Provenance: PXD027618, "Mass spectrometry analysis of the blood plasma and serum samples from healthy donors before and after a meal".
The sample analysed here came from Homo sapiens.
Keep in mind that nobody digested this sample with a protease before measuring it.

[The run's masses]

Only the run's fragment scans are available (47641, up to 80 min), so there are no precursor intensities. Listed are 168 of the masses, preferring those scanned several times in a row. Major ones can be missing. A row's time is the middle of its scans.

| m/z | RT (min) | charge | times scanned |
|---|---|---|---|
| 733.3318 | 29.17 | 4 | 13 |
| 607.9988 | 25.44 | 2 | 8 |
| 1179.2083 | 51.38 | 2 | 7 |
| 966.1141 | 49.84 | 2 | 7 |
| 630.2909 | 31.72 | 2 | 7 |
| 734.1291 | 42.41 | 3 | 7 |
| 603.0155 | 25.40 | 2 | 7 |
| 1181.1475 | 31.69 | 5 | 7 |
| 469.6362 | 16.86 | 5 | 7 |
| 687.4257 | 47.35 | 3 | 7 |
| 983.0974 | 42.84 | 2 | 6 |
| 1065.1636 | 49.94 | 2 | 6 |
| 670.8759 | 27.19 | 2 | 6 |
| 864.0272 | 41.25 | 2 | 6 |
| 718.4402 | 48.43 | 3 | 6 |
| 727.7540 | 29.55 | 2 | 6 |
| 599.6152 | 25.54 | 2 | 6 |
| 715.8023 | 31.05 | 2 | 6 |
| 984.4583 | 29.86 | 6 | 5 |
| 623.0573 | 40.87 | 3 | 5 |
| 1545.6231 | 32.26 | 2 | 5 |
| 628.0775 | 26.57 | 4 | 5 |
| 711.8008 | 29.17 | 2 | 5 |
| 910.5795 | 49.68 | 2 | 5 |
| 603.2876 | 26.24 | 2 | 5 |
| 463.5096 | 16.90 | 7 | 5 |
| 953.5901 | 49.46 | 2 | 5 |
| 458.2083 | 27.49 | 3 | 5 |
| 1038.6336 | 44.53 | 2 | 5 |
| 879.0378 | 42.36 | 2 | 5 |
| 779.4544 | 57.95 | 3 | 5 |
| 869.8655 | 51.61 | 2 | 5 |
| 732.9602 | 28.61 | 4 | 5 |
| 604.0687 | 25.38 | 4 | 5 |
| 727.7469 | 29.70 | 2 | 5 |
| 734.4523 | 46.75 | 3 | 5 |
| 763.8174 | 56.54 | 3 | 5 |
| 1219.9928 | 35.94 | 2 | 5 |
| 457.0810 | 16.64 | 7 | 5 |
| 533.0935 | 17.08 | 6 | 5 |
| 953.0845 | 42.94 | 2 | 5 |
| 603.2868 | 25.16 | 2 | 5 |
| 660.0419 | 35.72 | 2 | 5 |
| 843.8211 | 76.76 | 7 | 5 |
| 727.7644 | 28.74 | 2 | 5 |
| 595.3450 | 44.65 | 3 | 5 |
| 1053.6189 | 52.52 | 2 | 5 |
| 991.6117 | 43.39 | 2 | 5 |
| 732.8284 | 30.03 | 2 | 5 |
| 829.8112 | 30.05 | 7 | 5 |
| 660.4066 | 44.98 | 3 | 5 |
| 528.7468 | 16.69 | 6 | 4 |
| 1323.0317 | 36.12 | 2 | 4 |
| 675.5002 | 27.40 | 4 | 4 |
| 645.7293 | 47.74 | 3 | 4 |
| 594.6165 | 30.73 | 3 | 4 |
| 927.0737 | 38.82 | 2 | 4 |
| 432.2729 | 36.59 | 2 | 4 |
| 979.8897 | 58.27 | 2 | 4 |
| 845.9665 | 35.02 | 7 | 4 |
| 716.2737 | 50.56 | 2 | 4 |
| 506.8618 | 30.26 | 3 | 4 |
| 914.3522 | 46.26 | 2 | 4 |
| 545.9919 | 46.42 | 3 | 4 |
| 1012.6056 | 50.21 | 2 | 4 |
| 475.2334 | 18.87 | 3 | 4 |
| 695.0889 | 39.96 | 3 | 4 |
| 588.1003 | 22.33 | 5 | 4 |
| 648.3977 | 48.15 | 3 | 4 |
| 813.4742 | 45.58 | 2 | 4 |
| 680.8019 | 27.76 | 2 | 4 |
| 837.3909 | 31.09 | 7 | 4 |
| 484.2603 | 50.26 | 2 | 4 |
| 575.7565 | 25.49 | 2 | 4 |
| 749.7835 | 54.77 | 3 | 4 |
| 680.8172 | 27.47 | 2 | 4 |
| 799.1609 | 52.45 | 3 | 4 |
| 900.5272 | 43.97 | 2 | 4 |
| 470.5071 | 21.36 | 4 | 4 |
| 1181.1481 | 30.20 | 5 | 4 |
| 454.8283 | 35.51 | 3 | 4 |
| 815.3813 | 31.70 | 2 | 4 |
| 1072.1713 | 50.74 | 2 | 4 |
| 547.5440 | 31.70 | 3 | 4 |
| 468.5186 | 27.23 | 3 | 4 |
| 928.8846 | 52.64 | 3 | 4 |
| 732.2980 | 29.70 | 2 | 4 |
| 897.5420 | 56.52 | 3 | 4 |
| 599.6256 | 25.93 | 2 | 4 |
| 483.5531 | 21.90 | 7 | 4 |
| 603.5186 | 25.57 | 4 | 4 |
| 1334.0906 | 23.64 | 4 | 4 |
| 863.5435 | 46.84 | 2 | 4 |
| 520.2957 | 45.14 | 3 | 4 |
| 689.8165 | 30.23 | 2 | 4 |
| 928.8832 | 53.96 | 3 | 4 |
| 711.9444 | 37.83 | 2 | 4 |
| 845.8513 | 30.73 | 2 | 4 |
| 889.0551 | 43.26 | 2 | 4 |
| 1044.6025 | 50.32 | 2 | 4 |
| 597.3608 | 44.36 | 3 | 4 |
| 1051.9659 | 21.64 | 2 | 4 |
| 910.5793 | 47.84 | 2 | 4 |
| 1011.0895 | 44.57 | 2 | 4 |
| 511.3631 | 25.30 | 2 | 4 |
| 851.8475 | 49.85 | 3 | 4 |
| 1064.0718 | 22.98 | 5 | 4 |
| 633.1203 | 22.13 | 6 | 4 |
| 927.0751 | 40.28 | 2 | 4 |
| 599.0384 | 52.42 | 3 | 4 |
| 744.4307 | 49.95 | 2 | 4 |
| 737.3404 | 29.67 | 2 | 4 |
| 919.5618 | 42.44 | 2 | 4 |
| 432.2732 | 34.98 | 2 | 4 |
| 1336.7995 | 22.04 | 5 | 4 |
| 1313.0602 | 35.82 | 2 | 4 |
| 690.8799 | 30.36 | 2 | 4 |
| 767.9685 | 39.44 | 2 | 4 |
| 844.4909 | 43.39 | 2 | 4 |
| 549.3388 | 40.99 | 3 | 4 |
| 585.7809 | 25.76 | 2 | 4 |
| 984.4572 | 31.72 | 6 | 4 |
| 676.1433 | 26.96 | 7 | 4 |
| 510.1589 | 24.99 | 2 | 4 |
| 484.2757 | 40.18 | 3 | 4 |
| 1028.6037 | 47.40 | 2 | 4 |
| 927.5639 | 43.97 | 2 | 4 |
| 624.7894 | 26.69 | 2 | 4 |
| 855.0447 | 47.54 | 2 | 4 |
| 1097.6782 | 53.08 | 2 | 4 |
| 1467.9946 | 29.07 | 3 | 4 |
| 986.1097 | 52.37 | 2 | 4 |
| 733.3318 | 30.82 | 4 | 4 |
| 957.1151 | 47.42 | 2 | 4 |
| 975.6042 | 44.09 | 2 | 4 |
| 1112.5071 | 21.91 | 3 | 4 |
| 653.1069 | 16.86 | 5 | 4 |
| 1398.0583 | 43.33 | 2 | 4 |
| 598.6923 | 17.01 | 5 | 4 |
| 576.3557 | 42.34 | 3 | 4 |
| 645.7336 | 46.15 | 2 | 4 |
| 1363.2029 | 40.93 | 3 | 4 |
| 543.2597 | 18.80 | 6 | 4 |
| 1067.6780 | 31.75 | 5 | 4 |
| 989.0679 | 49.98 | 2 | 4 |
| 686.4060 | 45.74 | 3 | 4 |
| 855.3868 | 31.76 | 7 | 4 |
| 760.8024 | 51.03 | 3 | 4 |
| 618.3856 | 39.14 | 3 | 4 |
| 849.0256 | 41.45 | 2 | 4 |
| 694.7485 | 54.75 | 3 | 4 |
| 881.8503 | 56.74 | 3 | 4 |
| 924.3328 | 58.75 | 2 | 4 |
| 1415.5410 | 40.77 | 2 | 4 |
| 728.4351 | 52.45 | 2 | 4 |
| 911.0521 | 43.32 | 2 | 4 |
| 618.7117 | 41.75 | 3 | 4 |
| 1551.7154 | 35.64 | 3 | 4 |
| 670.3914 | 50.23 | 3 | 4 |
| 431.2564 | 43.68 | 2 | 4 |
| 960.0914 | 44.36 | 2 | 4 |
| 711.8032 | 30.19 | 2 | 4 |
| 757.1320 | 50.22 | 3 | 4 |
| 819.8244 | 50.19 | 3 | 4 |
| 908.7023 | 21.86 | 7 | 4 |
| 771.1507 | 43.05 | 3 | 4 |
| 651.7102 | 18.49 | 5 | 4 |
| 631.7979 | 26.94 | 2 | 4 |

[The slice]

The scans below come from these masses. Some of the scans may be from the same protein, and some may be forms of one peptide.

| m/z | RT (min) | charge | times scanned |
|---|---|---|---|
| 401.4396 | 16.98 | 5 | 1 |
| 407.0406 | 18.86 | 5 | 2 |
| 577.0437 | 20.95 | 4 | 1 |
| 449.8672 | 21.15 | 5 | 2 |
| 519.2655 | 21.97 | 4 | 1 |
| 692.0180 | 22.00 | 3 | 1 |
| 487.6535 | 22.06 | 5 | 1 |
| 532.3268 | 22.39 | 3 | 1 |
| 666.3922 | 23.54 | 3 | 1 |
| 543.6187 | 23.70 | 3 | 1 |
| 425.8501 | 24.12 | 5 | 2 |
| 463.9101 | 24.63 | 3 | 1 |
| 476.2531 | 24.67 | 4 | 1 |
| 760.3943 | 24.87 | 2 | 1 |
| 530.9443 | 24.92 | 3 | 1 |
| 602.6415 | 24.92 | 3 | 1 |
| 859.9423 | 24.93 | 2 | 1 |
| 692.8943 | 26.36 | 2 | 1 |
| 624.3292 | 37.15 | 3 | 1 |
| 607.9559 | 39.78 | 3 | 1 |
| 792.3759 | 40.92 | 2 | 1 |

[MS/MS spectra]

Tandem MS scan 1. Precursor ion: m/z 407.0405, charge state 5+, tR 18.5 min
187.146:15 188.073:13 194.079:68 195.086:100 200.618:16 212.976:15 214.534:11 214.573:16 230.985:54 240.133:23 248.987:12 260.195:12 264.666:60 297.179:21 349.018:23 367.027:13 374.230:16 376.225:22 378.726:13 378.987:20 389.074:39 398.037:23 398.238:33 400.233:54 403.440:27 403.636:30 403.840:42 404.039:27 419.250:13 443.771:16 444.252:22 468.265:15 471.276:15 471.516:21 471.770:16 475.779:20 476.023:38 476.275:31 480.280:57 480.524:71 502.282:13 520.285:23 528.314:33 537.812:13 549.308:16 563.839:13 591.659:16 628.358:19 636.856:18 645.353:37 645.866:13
Top hit: RKDKTLLRDEKKMEKL - fairly confident
Fragment assignments: b3^2 = 200.618 | y2 = 260.195 | b4^2 = 264.666 | b9^3 = 376.225 | b3 = 400.233 | prec-H2O^5 = 403.440 | prec-NH3^5 = 403.636 | prec-NH3^5 iso1 = 403.840 | prec-NH3^5 iso2 = 404.039 | b10^3 = 419.250 | y7-H2O^2 = 444.252 | y11^3 = 468.265 | y4 = 520.285 | b9^2 = 563.839 | b10^2 = 628.358 | y10-NH3^2 = 636.856

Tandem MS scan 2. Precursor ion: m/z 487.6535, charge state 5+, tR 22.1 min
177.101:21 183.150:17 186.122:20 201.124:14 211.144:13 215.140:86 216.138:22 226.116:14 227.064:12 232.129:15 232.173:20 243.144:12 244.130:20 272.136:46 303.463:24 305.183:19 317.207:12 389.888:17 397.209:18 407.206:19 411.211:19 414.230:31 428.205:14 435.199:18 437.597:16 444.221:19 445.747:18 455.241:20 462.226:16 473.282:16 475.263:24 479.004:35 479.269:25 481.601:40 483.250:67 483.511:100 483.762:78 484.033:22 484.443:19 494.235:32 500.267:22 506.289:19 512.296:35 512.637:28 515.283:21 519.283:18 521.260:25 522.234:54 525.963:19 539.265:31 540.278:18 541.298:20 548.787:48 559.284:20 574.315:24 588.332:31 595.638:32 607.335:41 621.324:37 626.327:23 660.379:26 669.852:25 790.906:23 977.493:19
Top hit: RDYSKGFGGKYGIDKDKVDKSA - fairly confident
Fragment assignments: b2 = 272.136 | y3 = 305.183 | a3 = 407.206 | b3 = 435.199 | y8^2 = 445.747 | a4 = 494.235 | y5 = 519.283 | b4 = 522.234 | b10^2 = 548.787 | y17^3 = 595.638 | y12^2 = 669.852 | y15^2 = 790.906

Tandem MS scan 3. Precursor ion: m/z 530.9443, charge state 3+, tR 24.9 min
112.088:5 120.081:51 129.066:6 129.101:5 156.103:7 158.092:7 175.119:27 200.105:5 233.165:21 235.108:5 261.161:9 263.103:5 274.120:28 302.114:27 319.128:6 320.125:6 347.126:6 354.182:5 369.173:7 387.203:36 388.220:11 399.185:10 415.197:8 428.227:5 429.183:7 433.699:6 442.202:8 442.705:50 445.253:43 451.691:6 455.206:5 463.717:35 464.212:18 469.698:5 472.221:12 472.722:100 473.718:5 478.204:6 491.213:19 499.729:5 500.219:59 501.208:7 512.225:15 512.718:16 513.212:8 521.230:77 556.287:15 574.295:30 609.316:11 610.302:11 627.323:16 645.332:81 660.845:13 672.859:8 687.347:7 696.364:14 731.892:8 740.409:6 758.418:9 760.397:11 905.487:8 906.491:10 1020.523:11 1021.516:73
Top hit: AGAAGSRMNFRPGVLS - confident
Fragment assignments: immonium R-NH3 = 112.088 | immonium F = 120.081 | b2 = 129.066 | b3 = 200.105 | y7^2 = 388.220 | b6 = 415.197 | y8^2 = 445.253 | b10-NH3^2 = 473.718 | y12^2 = 660.845 | y13-H2O^2 = 687.347 | y13^2 = 696.364 | y14^2 = 731.892 | y7-NH3 = 758.418 | y15^2 = 760.397 | y9 = 1020.523

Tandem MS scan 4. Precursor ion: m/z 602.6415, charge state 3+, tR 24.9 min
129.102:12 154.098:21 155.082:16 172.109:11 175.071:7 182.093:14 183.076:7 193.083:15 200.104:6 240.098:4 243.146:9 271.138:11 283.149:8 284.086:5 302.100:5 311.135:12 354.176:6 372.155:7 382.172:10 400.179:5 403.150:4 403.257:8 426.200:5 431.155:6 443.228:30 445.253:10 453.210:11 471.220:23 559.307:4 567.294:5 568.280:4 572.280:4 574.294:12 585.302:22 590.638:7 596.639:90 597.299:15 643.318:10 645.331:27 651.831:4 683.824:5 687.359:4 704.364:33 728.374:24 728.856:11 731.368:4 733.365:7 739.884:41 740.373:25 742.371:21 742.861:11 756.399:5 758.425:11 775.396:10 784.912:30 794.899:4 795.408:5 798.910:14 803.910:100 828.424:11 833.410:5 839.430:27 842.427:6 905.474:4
Top hit: QAGAAGSRMNFRPGVLSS - fairly confident
Fragment assignments: internal-PG = 155.082 | a2 = 172.109 | y2-H2O = 175.071 | b2-H2O = 182.093 | b2-NH3 = 183.076 | y2 = 193.083 | b2 = 200.104 | b3-NH3 = 240.098 | internal-AGAA = 271.138 | b4-NH3 = 311.135 | b5-NH3 = 382.172 | y6 = 559.307 | prec-H2O^3 = 596.639 | y13^2 = 704.364 | y14-NH3^2 = 731.368 | y14^2 = 739.884 | b15-NH3^2 = 742.371 | y15^2 = 775.396 | y16-H2O^2 = 794.899 | y16-NH3^2 = 795.408 | b16-NH3^2 = 798.910 | y16^2 = 803.910 | y17^2 = 839.430 | b17-NH3^2 = 842.427

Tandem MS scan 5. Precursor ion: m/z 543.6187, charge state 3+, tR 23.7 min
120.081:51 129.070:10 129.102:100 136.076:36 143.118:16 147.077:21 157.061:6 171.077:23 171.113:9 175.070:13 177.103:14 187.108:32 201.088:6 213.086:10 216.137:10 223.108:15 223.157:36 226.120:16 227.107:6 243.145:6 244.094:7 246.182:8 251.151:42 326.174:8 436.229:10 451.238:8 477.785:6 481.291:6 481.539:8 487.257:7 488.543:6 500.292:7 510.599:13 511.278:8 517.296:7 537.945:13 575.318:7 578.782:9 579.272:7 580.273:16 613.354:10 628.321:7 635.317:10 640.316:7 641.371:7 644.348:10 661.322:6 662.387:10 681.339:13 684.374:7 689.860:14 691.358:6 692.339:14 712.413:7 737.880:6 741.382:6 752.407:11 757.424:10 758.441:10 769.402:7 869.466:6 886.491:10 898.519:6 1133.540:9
Top hit: HLAEEYGERAINKV - fairly confident
Fragment assignments: immonium Y = 136.076 | a2 = 223.157 | b4^2 = 226.120 | y2 = 246.182 | b2 = 251.151 | b4 = 451.238 | prec-NH3^3 = 537.945 | b10^2 = 578.782 | b5 = 580.273 | b11^2 = 635.317 | y12-NH3^2 = 681.339 | y12^2 = 689.860 | b12^2 = 692.339 | y13-NH3^2 = 737.880

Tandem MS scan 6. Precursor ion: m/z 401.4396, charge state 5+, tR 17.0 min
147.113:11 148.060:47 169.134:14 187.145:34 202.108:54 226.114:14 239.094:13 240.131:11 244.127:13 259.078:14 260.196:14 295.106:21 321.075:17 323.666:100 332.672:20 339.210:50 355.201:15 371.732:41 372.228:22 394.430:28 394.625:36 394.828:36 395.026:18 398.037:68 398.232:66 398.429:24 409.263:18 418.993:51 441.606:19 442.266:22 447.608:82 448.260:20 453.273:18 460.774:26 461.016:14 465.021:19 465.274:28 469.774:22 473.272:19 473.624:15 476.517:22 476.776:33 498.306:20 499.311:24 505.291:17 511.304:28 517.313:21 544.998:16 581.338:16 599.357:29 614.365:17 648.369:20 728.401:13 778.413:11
Top hit: KDKTLLRDEKKMEKLK - confident
Fragment assignments: y1 = 147.113 | b2-H2O = 226.114 | b2 = 244.127 | y2 = 260.196 | b3-NH3 = 355.201 | b3 = 372.228 | prec-NH3^5 = 398.037 | b4 = 473.272 | b8-H2O^2 = 476.776 | y8^2 = 517.313 | b10^2 = 614.365 | y5 = 648.369

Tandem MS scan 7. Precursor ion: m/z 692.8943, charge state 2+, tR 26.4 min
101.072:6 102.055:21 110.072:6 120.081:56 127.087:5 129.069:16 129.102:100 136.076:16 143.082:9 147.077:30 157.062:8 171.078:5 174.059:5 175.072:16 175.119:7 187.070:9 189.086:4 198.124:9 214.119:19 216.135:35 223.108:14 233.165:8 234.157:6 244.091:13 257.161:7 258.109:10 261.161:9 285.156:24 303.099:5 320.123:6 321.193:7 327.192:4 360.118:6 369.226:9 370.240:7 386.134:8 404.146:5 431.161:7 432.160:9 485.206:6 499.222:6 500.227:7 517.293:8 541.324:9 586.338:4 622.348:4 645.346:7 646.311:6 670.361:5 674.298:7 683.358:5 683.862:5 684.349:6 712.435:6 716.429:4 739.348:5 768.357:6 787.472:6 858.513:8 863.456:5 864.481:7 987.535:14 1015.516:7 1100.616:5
Top hit: AAAAIEAAAKKLEQ - confident
Fragment assignments: immonium Q = 101.072 | immonium E = 102.055 | b2 = 143.082 | y1 = 147.077 | b3 = 214.119 | a4 = 257.161 | y2-H2O = 258.109 | b4 = 285.156 | y4 = 517.293 | y11^2 = 586.338 | y6 = 716.429 | y7 = 787.472 | y8 = 858.513 | y9 = 987.535 | y10 = 1100.616

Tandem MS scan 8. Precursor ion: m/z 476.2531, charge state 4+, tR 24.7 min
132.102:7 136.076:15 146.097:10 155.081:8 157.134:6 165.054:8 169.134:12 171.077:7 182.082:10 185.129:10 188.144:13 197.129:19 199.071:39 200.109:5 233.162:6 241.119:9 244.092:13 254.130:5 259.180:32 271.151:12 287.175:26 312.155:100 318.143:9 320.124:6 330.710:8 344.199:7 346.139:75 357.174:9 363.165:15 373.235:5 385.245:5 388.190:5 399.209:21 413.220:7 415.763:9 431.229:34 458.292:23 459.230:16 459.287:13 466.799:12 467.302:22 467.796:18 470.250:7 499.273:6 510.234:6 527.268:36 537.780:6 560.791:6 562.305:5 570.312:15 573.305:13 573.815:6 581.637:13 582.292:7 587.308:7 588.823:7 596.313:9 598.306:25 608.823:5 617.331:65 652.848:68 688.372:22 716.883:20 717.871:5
Top hit: NRQAGAAGSRMNFRPGVL - confident
Fragment assignments: y1 = 132.102 | b3^2 = 200.109 | b2-NH3 = 254.130 | b2 = 271.151 | y4 = 385.245 | b3 = 399.209 | b4 = 470.250 | a5 = 499.273 | b5-NH3 = 510.234 | b5 = 527.268 | a6 = 570.312 | y10^2 = 588.823 | b6 = 598.306 | y11-NH3^2 = 608.823 | y11^2 = 617.331 | y12^2 = 652.848 | y13^2 = 688.372 | y14^2 = 716.883

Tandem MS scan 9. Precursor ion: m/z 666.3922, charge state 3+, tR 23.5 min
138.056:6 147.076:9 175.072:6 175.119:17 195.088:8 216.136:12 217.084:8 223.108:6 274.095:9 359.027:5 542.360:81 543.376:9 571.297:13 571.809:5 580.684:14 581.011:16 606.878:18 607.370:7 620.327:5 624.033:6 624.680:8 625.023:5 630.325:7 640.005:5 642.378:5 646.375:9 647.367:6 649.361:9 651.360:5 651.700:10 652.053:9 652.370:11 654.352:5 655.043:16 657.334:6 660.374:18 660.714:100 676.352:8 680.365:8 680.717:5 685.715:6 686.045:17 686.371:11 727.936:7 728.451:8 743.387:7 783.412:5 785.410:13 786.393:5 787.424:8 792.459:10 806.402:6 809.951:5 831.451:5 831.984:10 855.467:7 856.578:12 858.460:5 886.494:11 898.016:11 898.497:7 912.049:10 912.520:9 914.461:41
Top hit: KERELEEARKKLAQIR - fairly confident
Fragment assignments: y1 = 175.119 | y9^2 = 542.360 | b9^2 = 571.297 | y10^2 = 606.878 | prec-NH3^3 = 660.714 | y12^2 = 727.936 | b6 = 785.410 | y13^2 = 792.459 | y7 = 856.578 | b7 = 914.461

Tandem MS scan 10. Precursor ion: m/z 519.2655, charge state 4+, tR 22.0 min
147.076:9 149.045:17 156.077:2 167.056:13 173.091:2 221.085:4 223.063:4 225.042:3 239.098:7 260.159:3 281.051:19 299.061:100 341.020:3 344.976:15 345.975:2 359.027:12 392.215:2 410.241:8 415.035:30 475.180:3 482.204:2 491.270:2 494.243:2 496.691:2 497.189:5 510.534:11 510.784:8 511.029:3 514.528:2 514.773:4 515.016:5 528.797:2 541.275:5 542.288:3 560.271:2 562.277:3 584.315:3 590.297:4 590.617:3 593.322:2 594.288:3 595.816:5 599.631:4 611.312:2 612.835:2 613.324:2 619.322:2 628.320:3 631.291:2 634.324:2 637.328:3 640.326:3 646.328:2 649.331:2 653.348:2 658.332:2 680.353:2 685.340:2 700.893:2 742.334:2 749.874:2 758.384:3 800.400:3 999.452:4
Top hit: EAKVMSNEEKKFQQHIQ - fairly confident
Fragment assignments: y1 = 147.076 | a2 = 173.091 | y2 = 260.159 | b4-H2O = 410.241 | prec-NH3^4 = 515.016 | y8^2 = 528.797 | b5-H2O = 541.275 | y9-H2O^2 = 584.315 | y9^2 = 593.322 | b6-H2O = 628.320 | b6 = 646.328 | y10-NH3^2 = 649.331 | y5 = 653.348 | y12-NH3^2 = 749.874 | y12^2 = 758.384 | y6 = 800.400

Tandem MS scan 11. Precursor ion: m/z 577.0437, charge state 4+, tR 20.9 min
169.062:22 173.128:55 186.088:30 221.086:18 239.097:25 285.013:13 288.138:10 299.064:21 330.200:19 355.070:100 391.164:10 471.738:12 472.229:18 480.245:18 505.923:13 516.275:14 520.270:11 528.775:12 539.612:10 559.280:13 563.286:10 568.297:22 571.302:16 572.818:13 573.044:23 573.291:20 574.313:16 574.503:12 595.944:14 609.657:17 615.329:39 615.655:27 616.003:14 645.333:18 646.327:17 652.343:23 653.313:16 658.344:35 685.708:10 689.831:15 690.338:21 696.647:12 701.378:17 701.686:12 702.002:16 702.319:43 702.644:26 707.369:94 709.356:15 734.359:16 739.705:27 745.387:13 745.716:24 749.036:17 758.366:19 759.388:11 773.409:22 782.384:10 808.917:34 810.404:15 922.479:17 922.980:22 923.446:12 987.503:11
Top hit: ANFENLAKEKEQEDRRKAE - confident
Fragment assignments: b2-NH3 = 169.062 | b2 = 186.088 | y5^2 = 330.200 | internal-NFE = 391.164 | y8^2 = 516.275 | y13^3 = 539.612 | b10^2 = 573.291 | y15^3 = 615.329 | y16^3 = 658.344 | y17^3 = 707.369 | y11^2 = 709.356 | y18^3 = 745.387 | y18^3 iso1 = 745.716 | y12^2 = 773.409 | y13^2 = 808.917 | y15^2 = 922.479 | y15^2 iso1 = 922.980

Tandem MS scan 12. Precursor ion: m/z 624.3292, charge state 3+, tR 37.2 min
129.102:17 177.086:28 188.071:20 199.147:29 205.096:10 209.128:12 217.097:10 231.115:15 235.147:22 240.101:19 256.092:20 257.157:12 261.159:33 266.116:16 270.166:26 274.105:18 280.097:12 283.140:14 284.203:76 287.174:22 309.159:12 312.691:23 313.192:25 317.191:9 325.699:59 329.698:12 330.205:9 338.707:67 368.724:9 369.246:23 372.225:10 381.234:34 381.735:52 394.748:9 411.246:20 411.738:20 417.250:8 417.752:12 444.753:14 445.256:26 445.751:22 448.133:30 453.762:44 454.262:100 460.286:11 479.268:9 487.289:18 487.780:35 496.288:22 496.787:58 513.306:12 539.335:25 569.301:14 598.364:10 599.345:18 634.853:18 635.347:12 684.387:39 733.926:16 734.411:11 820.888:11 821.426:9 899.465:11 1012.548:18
Top hit: GSEMVVAGKLQDRGPDVL - fairly confident
Fragment assignments: b3-H2O = 256.092 | b3 = 274.105 | y11^2 = 599.345 | y12^2 = 634.853 | y13^2 = 684.387 | y14^2 = 733.926 | y8 = 899.465 | y9 = 1012.548

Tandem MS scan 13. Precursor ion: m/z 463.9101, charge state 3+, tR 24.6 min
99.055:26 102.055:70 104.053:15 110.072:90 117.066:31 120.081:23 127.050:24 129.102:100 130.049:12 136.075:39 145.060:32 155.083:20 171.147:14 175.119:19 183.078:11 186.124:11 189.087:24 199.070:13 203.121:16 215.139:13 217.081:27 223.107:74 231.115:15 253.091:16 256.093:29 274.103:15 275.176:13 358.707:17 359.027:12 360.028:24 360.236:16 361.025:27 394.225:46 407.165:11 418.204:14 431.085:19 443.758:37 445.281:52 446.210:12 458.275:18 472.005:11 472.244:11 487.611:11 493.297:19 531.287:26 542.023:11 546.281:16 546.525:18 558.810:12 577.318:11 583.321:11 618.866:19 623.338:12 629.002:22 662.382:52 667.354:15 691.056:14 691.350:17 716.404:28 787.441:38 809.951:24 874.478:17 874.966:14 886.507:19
Against scan 12, this peptide measures about 481.26 Da lighter. The peaks in common include that scan's b3. Moved by the same mass, divided by the ion's charge: that scan's y8 to 418.204 (y3 here), y9 to 531.287 (y4 here), y11^2 to 358.707 (y6^2 here), y12^2 to 394.225 (y7^2 here), y13^2 to 443.758 (y8^2 here).
Top hit: GSEMVVAGKLQDR - confident
Fragment assignments: immonium E = 102.055 | immonium M = 104.053 | a2 = 117.066 | b2-H2O = 127.050 | b2 = 145.060 | y1 = 175.119 | b3-H2O = 256.093 | b3 = 274.103 | y6^2 = 358.707 | y7^2 = 394.225 | y3 = 418.204 | y8^2 = 443.758 | y9^2 = 493.297 | y4 = 531.287 | y10^2 = 558.810 | y11^2 = 623.338 | y6 = 716.404 | y7 = 787.441 | y8 = 886.507

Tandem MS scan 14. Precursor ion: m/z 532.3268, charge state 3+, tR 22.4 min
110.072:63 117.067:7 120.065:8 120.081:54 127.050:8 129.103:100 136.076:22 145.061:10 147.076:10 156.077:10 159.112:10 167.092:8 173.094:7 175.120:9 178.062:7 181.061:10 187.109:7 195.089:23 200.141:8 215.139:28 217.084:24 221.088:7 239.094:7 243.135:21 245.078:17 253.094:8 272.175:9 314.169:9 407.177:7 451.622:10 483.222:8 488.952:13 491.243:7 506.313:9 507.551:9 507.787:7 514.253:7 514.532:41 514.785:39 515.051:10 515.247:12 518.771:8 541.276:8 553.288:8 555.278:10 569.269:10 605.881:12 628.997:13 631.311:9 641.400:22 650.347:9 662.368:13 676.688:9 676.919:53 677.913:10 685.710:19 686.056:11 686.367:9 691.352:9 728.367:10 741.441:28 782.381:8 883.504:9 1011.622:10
Top hit: IEAAAKKLEQLKPR - confident
Fragment assignments: y1 = 175.120 | a2 = 215.139 | b2 = 243.135 | y2 = 272.175 | b3 = 314.169 | y8^2 = 506.313 | y10^2 = 605.881 | y5 = 641.400 | y12^2 = 676.919 | y13^2 = 741.441 | y8 = 1011.622

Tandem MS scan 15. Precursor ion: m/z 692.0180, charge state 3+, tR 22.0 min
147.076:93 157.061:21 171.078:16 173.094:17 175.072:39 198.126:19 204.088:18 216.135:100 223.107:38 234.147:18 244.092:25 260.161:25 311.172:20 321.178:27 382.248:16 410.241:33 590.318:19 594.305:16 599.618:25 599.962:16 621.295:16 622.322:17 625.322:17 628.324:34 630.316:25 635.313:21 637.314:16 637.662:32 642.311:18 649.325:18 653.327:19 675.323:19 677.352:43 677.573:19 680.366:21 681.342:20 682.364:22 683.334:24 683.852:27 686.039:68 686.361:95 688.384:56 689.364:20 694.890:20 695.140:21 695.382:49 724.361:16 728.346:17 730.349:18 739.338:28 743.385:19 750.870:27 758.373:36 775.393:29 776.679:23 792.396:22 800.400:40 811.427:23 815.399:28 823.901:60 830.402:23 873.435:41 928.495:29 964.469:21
Same neutral mass as scan 10, in a different charge state and at about the same time. The peaks in common include that scan's y1, y2, y6 and y12^2.
Top hit: EAKVMSNEEKKFQQHIQ - confident
Fragment assignments: y1 = 147.076 | a2 = 173.094 | y2 = 260.161 | b3-H2O = 311.172 | b4-H2O = 410.241 | y15^3 = 625.322 | b6-H2O = 628.324 | y10-NH3^2 = 649.325 | y5 = 653.327 | y12^2 = 758.373 | b13^2 = 775.393 | y6 = 800.400 | y13-NH3^2 = 815.399 | y13^2 = 823.901 | b14-H2O^2 = 830.402 | y14^2 = 873.435 | y7 = 928.495

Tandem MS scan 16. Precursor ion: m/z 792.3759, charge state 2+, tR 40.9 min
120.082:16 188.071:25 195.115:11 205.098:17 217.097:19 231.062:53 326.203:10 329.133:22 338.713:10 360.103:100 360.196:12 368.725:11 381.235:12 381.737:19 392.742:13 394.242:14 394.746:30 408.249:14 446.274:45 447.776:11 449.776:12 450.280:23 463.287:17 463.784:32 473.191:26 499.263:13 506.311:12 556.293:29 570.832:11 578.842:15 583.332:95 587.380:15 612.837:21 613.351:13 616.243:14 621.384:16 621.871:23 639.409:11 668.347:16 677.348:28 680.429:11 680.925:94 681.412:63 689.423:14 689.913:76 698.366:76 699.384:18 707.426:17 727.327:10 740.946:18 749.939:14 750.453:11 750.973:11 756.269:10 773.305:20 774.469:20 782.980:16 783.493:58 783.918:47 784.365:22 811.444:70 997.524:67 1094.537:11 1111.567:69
Top hit: DDELNWLDHGRTL - confident
Fragment assignments: b2 = 231.062 | b3 = 360.103 | y4 = 446.274 | b4 = 473.191 | y8^2 = 499.263 | y9^2 = 556.293 | y5 = 583.332 | y10^2 = 612.837 | y11-H2O^2 = 668.347 | y11^2 = 677.348 | y6 = 698.366 | b6-NH3 = 756.269 | b6 = 773.305 | y7 = 811.444 | y8 = 997.524 | y9-NH3 = 1094.537 | y9 = 1111.567

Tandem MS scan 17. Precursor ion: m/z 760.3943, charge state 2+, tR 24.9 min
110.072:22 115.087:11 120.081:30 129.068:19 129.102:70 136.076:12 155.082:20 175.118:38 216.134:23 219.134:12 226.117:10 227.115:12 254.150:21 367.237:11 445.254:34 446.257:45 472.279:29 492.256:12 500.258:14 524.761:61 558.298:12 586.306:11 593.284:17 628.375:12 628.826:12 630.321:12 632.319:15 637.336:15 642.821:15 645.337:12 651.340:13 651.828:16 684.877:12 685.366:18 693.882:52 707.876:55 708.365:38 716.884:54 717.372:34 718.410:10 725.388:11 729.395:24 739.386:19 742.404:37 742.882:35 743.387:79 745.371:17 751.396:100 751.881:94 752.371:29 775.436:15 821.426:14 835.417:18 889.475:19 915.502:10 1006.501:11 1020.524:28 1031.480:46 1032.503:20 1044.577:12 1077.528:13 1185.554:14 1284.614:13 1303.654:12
Against scan 3, this peptide measures about 71.04 Da lighter. Recurring here: scan 3's y8^2 and y9. Shifted by that mass: scan 3's b3 to 129.068 (b2 here).
Top hit: GAAGSRMNFRPGVLS - confident
Fragment assignments: immonium F = 120.081 | b2 = 129.068 | internal-PG = 155.082 | y2 = 219.134 | internal-PGV = 254.150 | internal-PGVL = 367.237 | y8^2 = 445.254 | y5 = 472.279 | b6 = 500.258 | b10^2 = 524.761 | b12-NH3^2 = 593.284 | y6 = 628.375 | b13-NH3^2 = 642.821 | b13^2 = 651.340 | y12-H2O^2 = 651.828 | b14^2 = 707.876 | prec-H2O^2 = 751.396 | prec-NH3^2 = 751.881 | y7 = 775.436 | y8 = 889.475 | y9 = 1020.524 | b10-NH3 = 1031.480 | b12-NH3 = 1185.554 | b13-NH3 = 1284.614 | y12-NH3 = 1303.654

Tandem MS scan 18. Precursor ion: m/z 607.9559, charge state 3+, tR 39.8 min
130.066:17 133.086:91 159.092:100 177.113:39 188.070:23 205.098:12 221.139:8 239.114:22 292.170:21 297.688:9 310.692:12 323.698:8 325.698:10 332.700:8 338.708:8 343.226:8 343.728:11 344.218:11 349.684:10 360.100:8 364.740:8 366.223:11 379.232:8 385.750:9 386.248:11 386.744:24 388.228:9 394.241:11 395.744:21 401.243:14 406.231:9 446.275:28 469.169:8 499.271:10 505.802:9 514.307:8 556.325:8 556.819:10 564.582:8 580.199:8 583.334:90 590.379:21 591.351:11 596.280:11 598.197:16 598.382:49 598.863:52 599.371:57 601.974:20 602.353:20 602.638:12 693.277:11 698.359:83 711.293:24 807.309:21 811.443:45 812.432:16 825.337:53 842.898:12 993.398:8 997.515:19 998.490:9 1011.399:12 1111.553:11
Relative to scan 16, this peptide measures about 238.11 Da heavier. Shared peaks include that scan's y4, y5, y6, y7, y8, y8^2 and y9. Moved by the same mass: scan 16's b2 to 469.169 (b4 here), b4 to 711.293 (b6 here), b6 to 1011.399 (b8 here).
Top hit: HTDDELNWLDHGRTL - confident
Fragment assignments: immonium W = 159.092 | b2 = 239.114 | y5^2 = 292.170 | y6^2 = 349.684 | y7^2 = 406.231 | y4 = 446.275 | b4 = 469.169 | y8^2 = 499.271 | b5-H2O = 580.199 | y5 = 583.334 | b6-H2O = 693.277 | y6 = 698.359 | b6 = 711.293 | y7 = 811.443 | b7 = 825.337 | y14^2 = 842.898 | b8-H2O = 993.398 | y8 = 997.515 | b8 = 1011.399 | y9 = 1111.553

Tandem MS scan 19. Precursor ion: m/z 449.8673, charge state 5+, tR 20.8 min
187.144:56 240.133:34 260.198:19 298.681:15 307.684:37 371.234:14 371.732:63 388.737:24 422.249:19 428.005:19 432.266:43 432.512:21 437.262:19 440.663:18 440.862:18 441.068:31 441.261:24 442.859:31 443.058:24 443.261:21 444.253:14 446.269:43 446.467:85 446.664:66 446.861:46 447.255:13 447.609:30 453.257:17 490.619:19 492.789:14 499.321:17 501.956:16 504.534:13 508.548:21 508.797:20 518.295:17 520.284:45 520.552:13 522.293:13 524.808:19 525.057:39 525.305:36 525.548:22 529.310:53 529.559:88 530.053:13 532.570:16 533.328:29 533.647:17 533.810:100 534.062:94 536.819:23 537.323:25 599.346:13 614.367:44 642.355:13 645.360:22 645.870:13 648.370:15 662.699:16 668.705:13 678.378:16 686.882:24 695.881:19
Relative to scan 1, the neutral mass is about 214.13 Da heavier. Recurring here: that scan's y2 and y4. Moved by the same mass, divided by the ion's charge: that scan's b3 to 614.367 (b5 here), b3^2 to 307.684 (b5^2 here), b4^2 to 371.732 (b6^2 here), b9^3 to 447.609 (b11^3 here), b10^3 to 490.619 (b12^3 here).
Top hit: TLRKDKTLLRDEKKMEKL - confident
Fragment assignments: a2 = 187.144 | y2 = 260.198 | b5-H2O^2 = 298.681 | b5^2 = 307.684 | b3 = 371.234 | b6^2 = 371.732 | y6^2 = 388.737 | b7^2 = 422.249 | y7-H2O^2 = 444.253 | prec-H2O^5 = 446.269 | prec-NH3^5 = 446.467 | prec-NH3^5 iso1 = 446.664 | prec-NH3^5 iso2 = 446.861 | b11^3 = 447.609 | y7^2 = 453.257 | b12^3 = 490.619 | y12^3 = 501.956 | y4 = 520.284 | b13^3 = 533.328 | b5 = 614.367 | y10^2 = 645.360 | y5 = 648.370 | b16^3 = 662.699

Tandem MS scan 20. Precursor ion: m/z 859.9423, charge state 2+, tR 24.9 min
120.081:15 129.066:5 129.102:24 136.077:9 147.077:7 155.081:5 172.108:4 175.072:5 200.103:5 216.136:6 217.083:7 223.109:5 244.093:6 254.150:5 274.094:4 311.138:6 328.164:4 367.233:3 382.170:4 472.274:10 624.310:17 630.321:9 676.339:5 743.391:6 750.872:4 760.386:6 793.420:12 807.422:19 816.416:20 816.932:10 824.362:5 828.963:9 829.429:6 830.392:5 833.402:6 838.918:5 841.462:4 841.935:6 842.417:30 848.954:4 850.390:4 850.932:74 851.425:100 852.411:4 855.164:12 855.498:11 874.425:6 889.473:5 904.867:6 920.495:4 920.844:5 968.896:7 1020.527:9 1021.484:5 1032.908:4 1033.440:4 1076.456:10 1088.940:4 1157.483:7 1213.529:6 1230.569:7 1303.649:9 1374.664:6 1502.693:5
Relative to scan 4, this peptide measures about 87.03 Da lighter. The peaks in common include that scan's b2. Moved by the same mass, divided by the ion's charge: that scan's y6 to 472.274 (y5 here), y16^2 to 760.386 (y15^2 here).
Top hit: QAGAAGSRMNFRPGVLS - fairly confident
Fragment assignments: immonium F = 120.081 | internal-AG = 129.066 | internal-PG = 155.081 | a2 = 172.108 | b2 = 200.103 | internal-PGV = 254.150 | b4-NH3 = 311.138 | b4 = 328.164 | internal-PGVL = 367.233 | b5-NH3 = 382.170 | y5 = 472.274 | b12^2 = 624.310 | b15^2 = 750.872 | y15^2 = 760.386 | b16^2 = 807.422 | b9 = 830.392 | prec-H2O^2 = 850.932 | prec-NH3^2 = 851.425 | y8 = 889.473 | y9 = 1020.527 | b12-NH3 = 1230.569 | y12-NH3 = 1303.649

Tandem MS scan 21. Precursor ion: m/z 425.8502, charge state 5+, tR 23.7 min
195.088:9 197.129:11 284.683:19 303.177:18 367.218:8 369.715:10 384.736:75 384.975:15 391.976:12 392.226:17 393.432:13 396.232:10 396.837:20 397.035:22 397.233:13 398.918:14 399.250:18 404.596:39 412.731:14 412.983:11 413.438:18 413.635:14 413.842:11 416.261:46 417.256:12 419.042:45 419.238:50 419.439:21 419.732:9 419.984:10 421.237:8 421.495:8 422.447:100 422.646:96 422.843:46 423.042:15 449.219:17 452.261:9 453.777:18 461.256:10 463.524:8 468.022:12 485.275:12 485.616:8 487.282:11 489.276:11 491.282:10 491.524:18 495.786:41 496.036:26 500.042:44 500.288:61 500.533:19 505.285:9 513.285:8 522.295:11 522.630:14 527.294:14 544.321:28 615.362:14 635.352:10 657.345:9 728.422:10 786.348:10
Top hit: KERELEEARKKLAQIRQ - fairly confident
Fragment assignments: y2 = 303.177 | b3-H2O = 396.232 | y10^3 = 404.596 | y3 = 416.261 | prec-NH3^5 = 422.447 | prec-NH3^5 iso1 = 422.646 | prec-NH3^5 iso2 = 422.843 | prec-NH3^5 iso3 = 423.042 | b7-NH3^2 = 449.219 | y4-NH3 = 527.294 | y4 = 544.321 | y5 = 615.362 | b10^2 = 635.352

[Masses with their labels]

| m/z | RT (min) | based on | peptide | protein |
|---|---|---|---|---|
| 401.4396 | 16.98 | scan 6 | KDKTLLRDEKKMEKLK | TLN1 |
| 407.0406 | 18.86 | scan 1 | RKDKTLLRDEKKMEKL | TLN1 |
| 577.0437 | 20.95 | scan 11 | ANFENLAKEKEQEDRRKAE | CTTN |
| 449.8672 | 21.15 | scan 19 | TLRKDKTLLRDEKKMEKL | TLN1 |
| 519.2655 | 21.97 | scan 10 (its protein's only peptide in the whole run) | EAKVMSNEEKKFQQHIQ | TAOK1 (rests on one peptide) |
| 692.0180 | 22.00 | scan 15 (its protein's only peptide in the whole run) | EAKVMSNEEKKFQQHIQ | TAOK1 (rests on one peptide) |
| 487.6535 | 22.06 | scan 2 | RDYSKGFGGKYGIDKDKVDKSA | CTTN |
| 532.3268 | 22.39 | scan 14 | IEAAAKKLEQLKPR | TLN1 (or a close relative) |
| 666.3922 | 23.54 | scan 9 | KERELEEARKKLAQIR | TLN1 (or a close relative) |
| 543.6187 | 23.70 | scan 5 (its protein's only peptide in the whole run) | HLAEEYGERAINKV | WDR44 (rests on one peptide) |
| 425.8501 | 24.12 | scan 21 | KERELEEARKKLAQIRQ | TLN1 (or a close relative) |
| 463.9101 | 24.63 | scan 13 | GSEMVVAGKLQDR | ITIH4 |
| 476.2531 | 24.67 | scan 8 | NRQAGAAGSRMNFRPGVL | ITIH4 |
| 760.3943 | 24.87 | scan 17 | GAAGSRMNFRPGVLS | ITIH4 |
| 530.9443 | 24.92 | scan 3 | AGAAGSRMNFRPGVLS | ITIH4 |
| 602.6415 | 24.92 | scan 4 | QAGAAGSRMNFRPGVLSS | ITIH4 |
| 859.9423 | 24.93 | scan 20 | QAGAAGSRMNFRPGVLS | ITIH4 |
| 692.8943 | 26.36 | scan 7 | AAAAIEAAAKKLEQ | TLN1 |
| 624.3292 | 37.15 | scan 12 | GSEMVVAGKLQDRGPDVL | ITIH4 |
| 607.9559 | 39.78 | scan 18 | HTDDELNWLDHGRTL | TLN1 |
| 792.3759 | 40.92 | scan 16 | DDELNWLDHGRTL | TLN1 |

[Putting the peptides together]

- Scans 1, 6, 7, 9, 14, 16, 18, 19 and 21: 9 peptides of Talin-1 (TLN1, Q9Y490). These scans cover residues 144-162, 166-180, 2312-2329 and 2511-2527 of its 2541 residues. 3 of the peptides could also come from a close relative.
- Scans 2 and 11: 2 peptides of Src substrate cortactin (CTTN, Q14247). These scans cover residues 189-210 and 352-370 of its 550 residues.
- Scans 3, 4, 8, 12, 13, 17 and 20: 7 peptides of Inter-alpha-trypsin inhibitor heavy chain H4 (ITIH4, Q14624). These scans cover residues 488-505 and 648-667 of its 930 residues.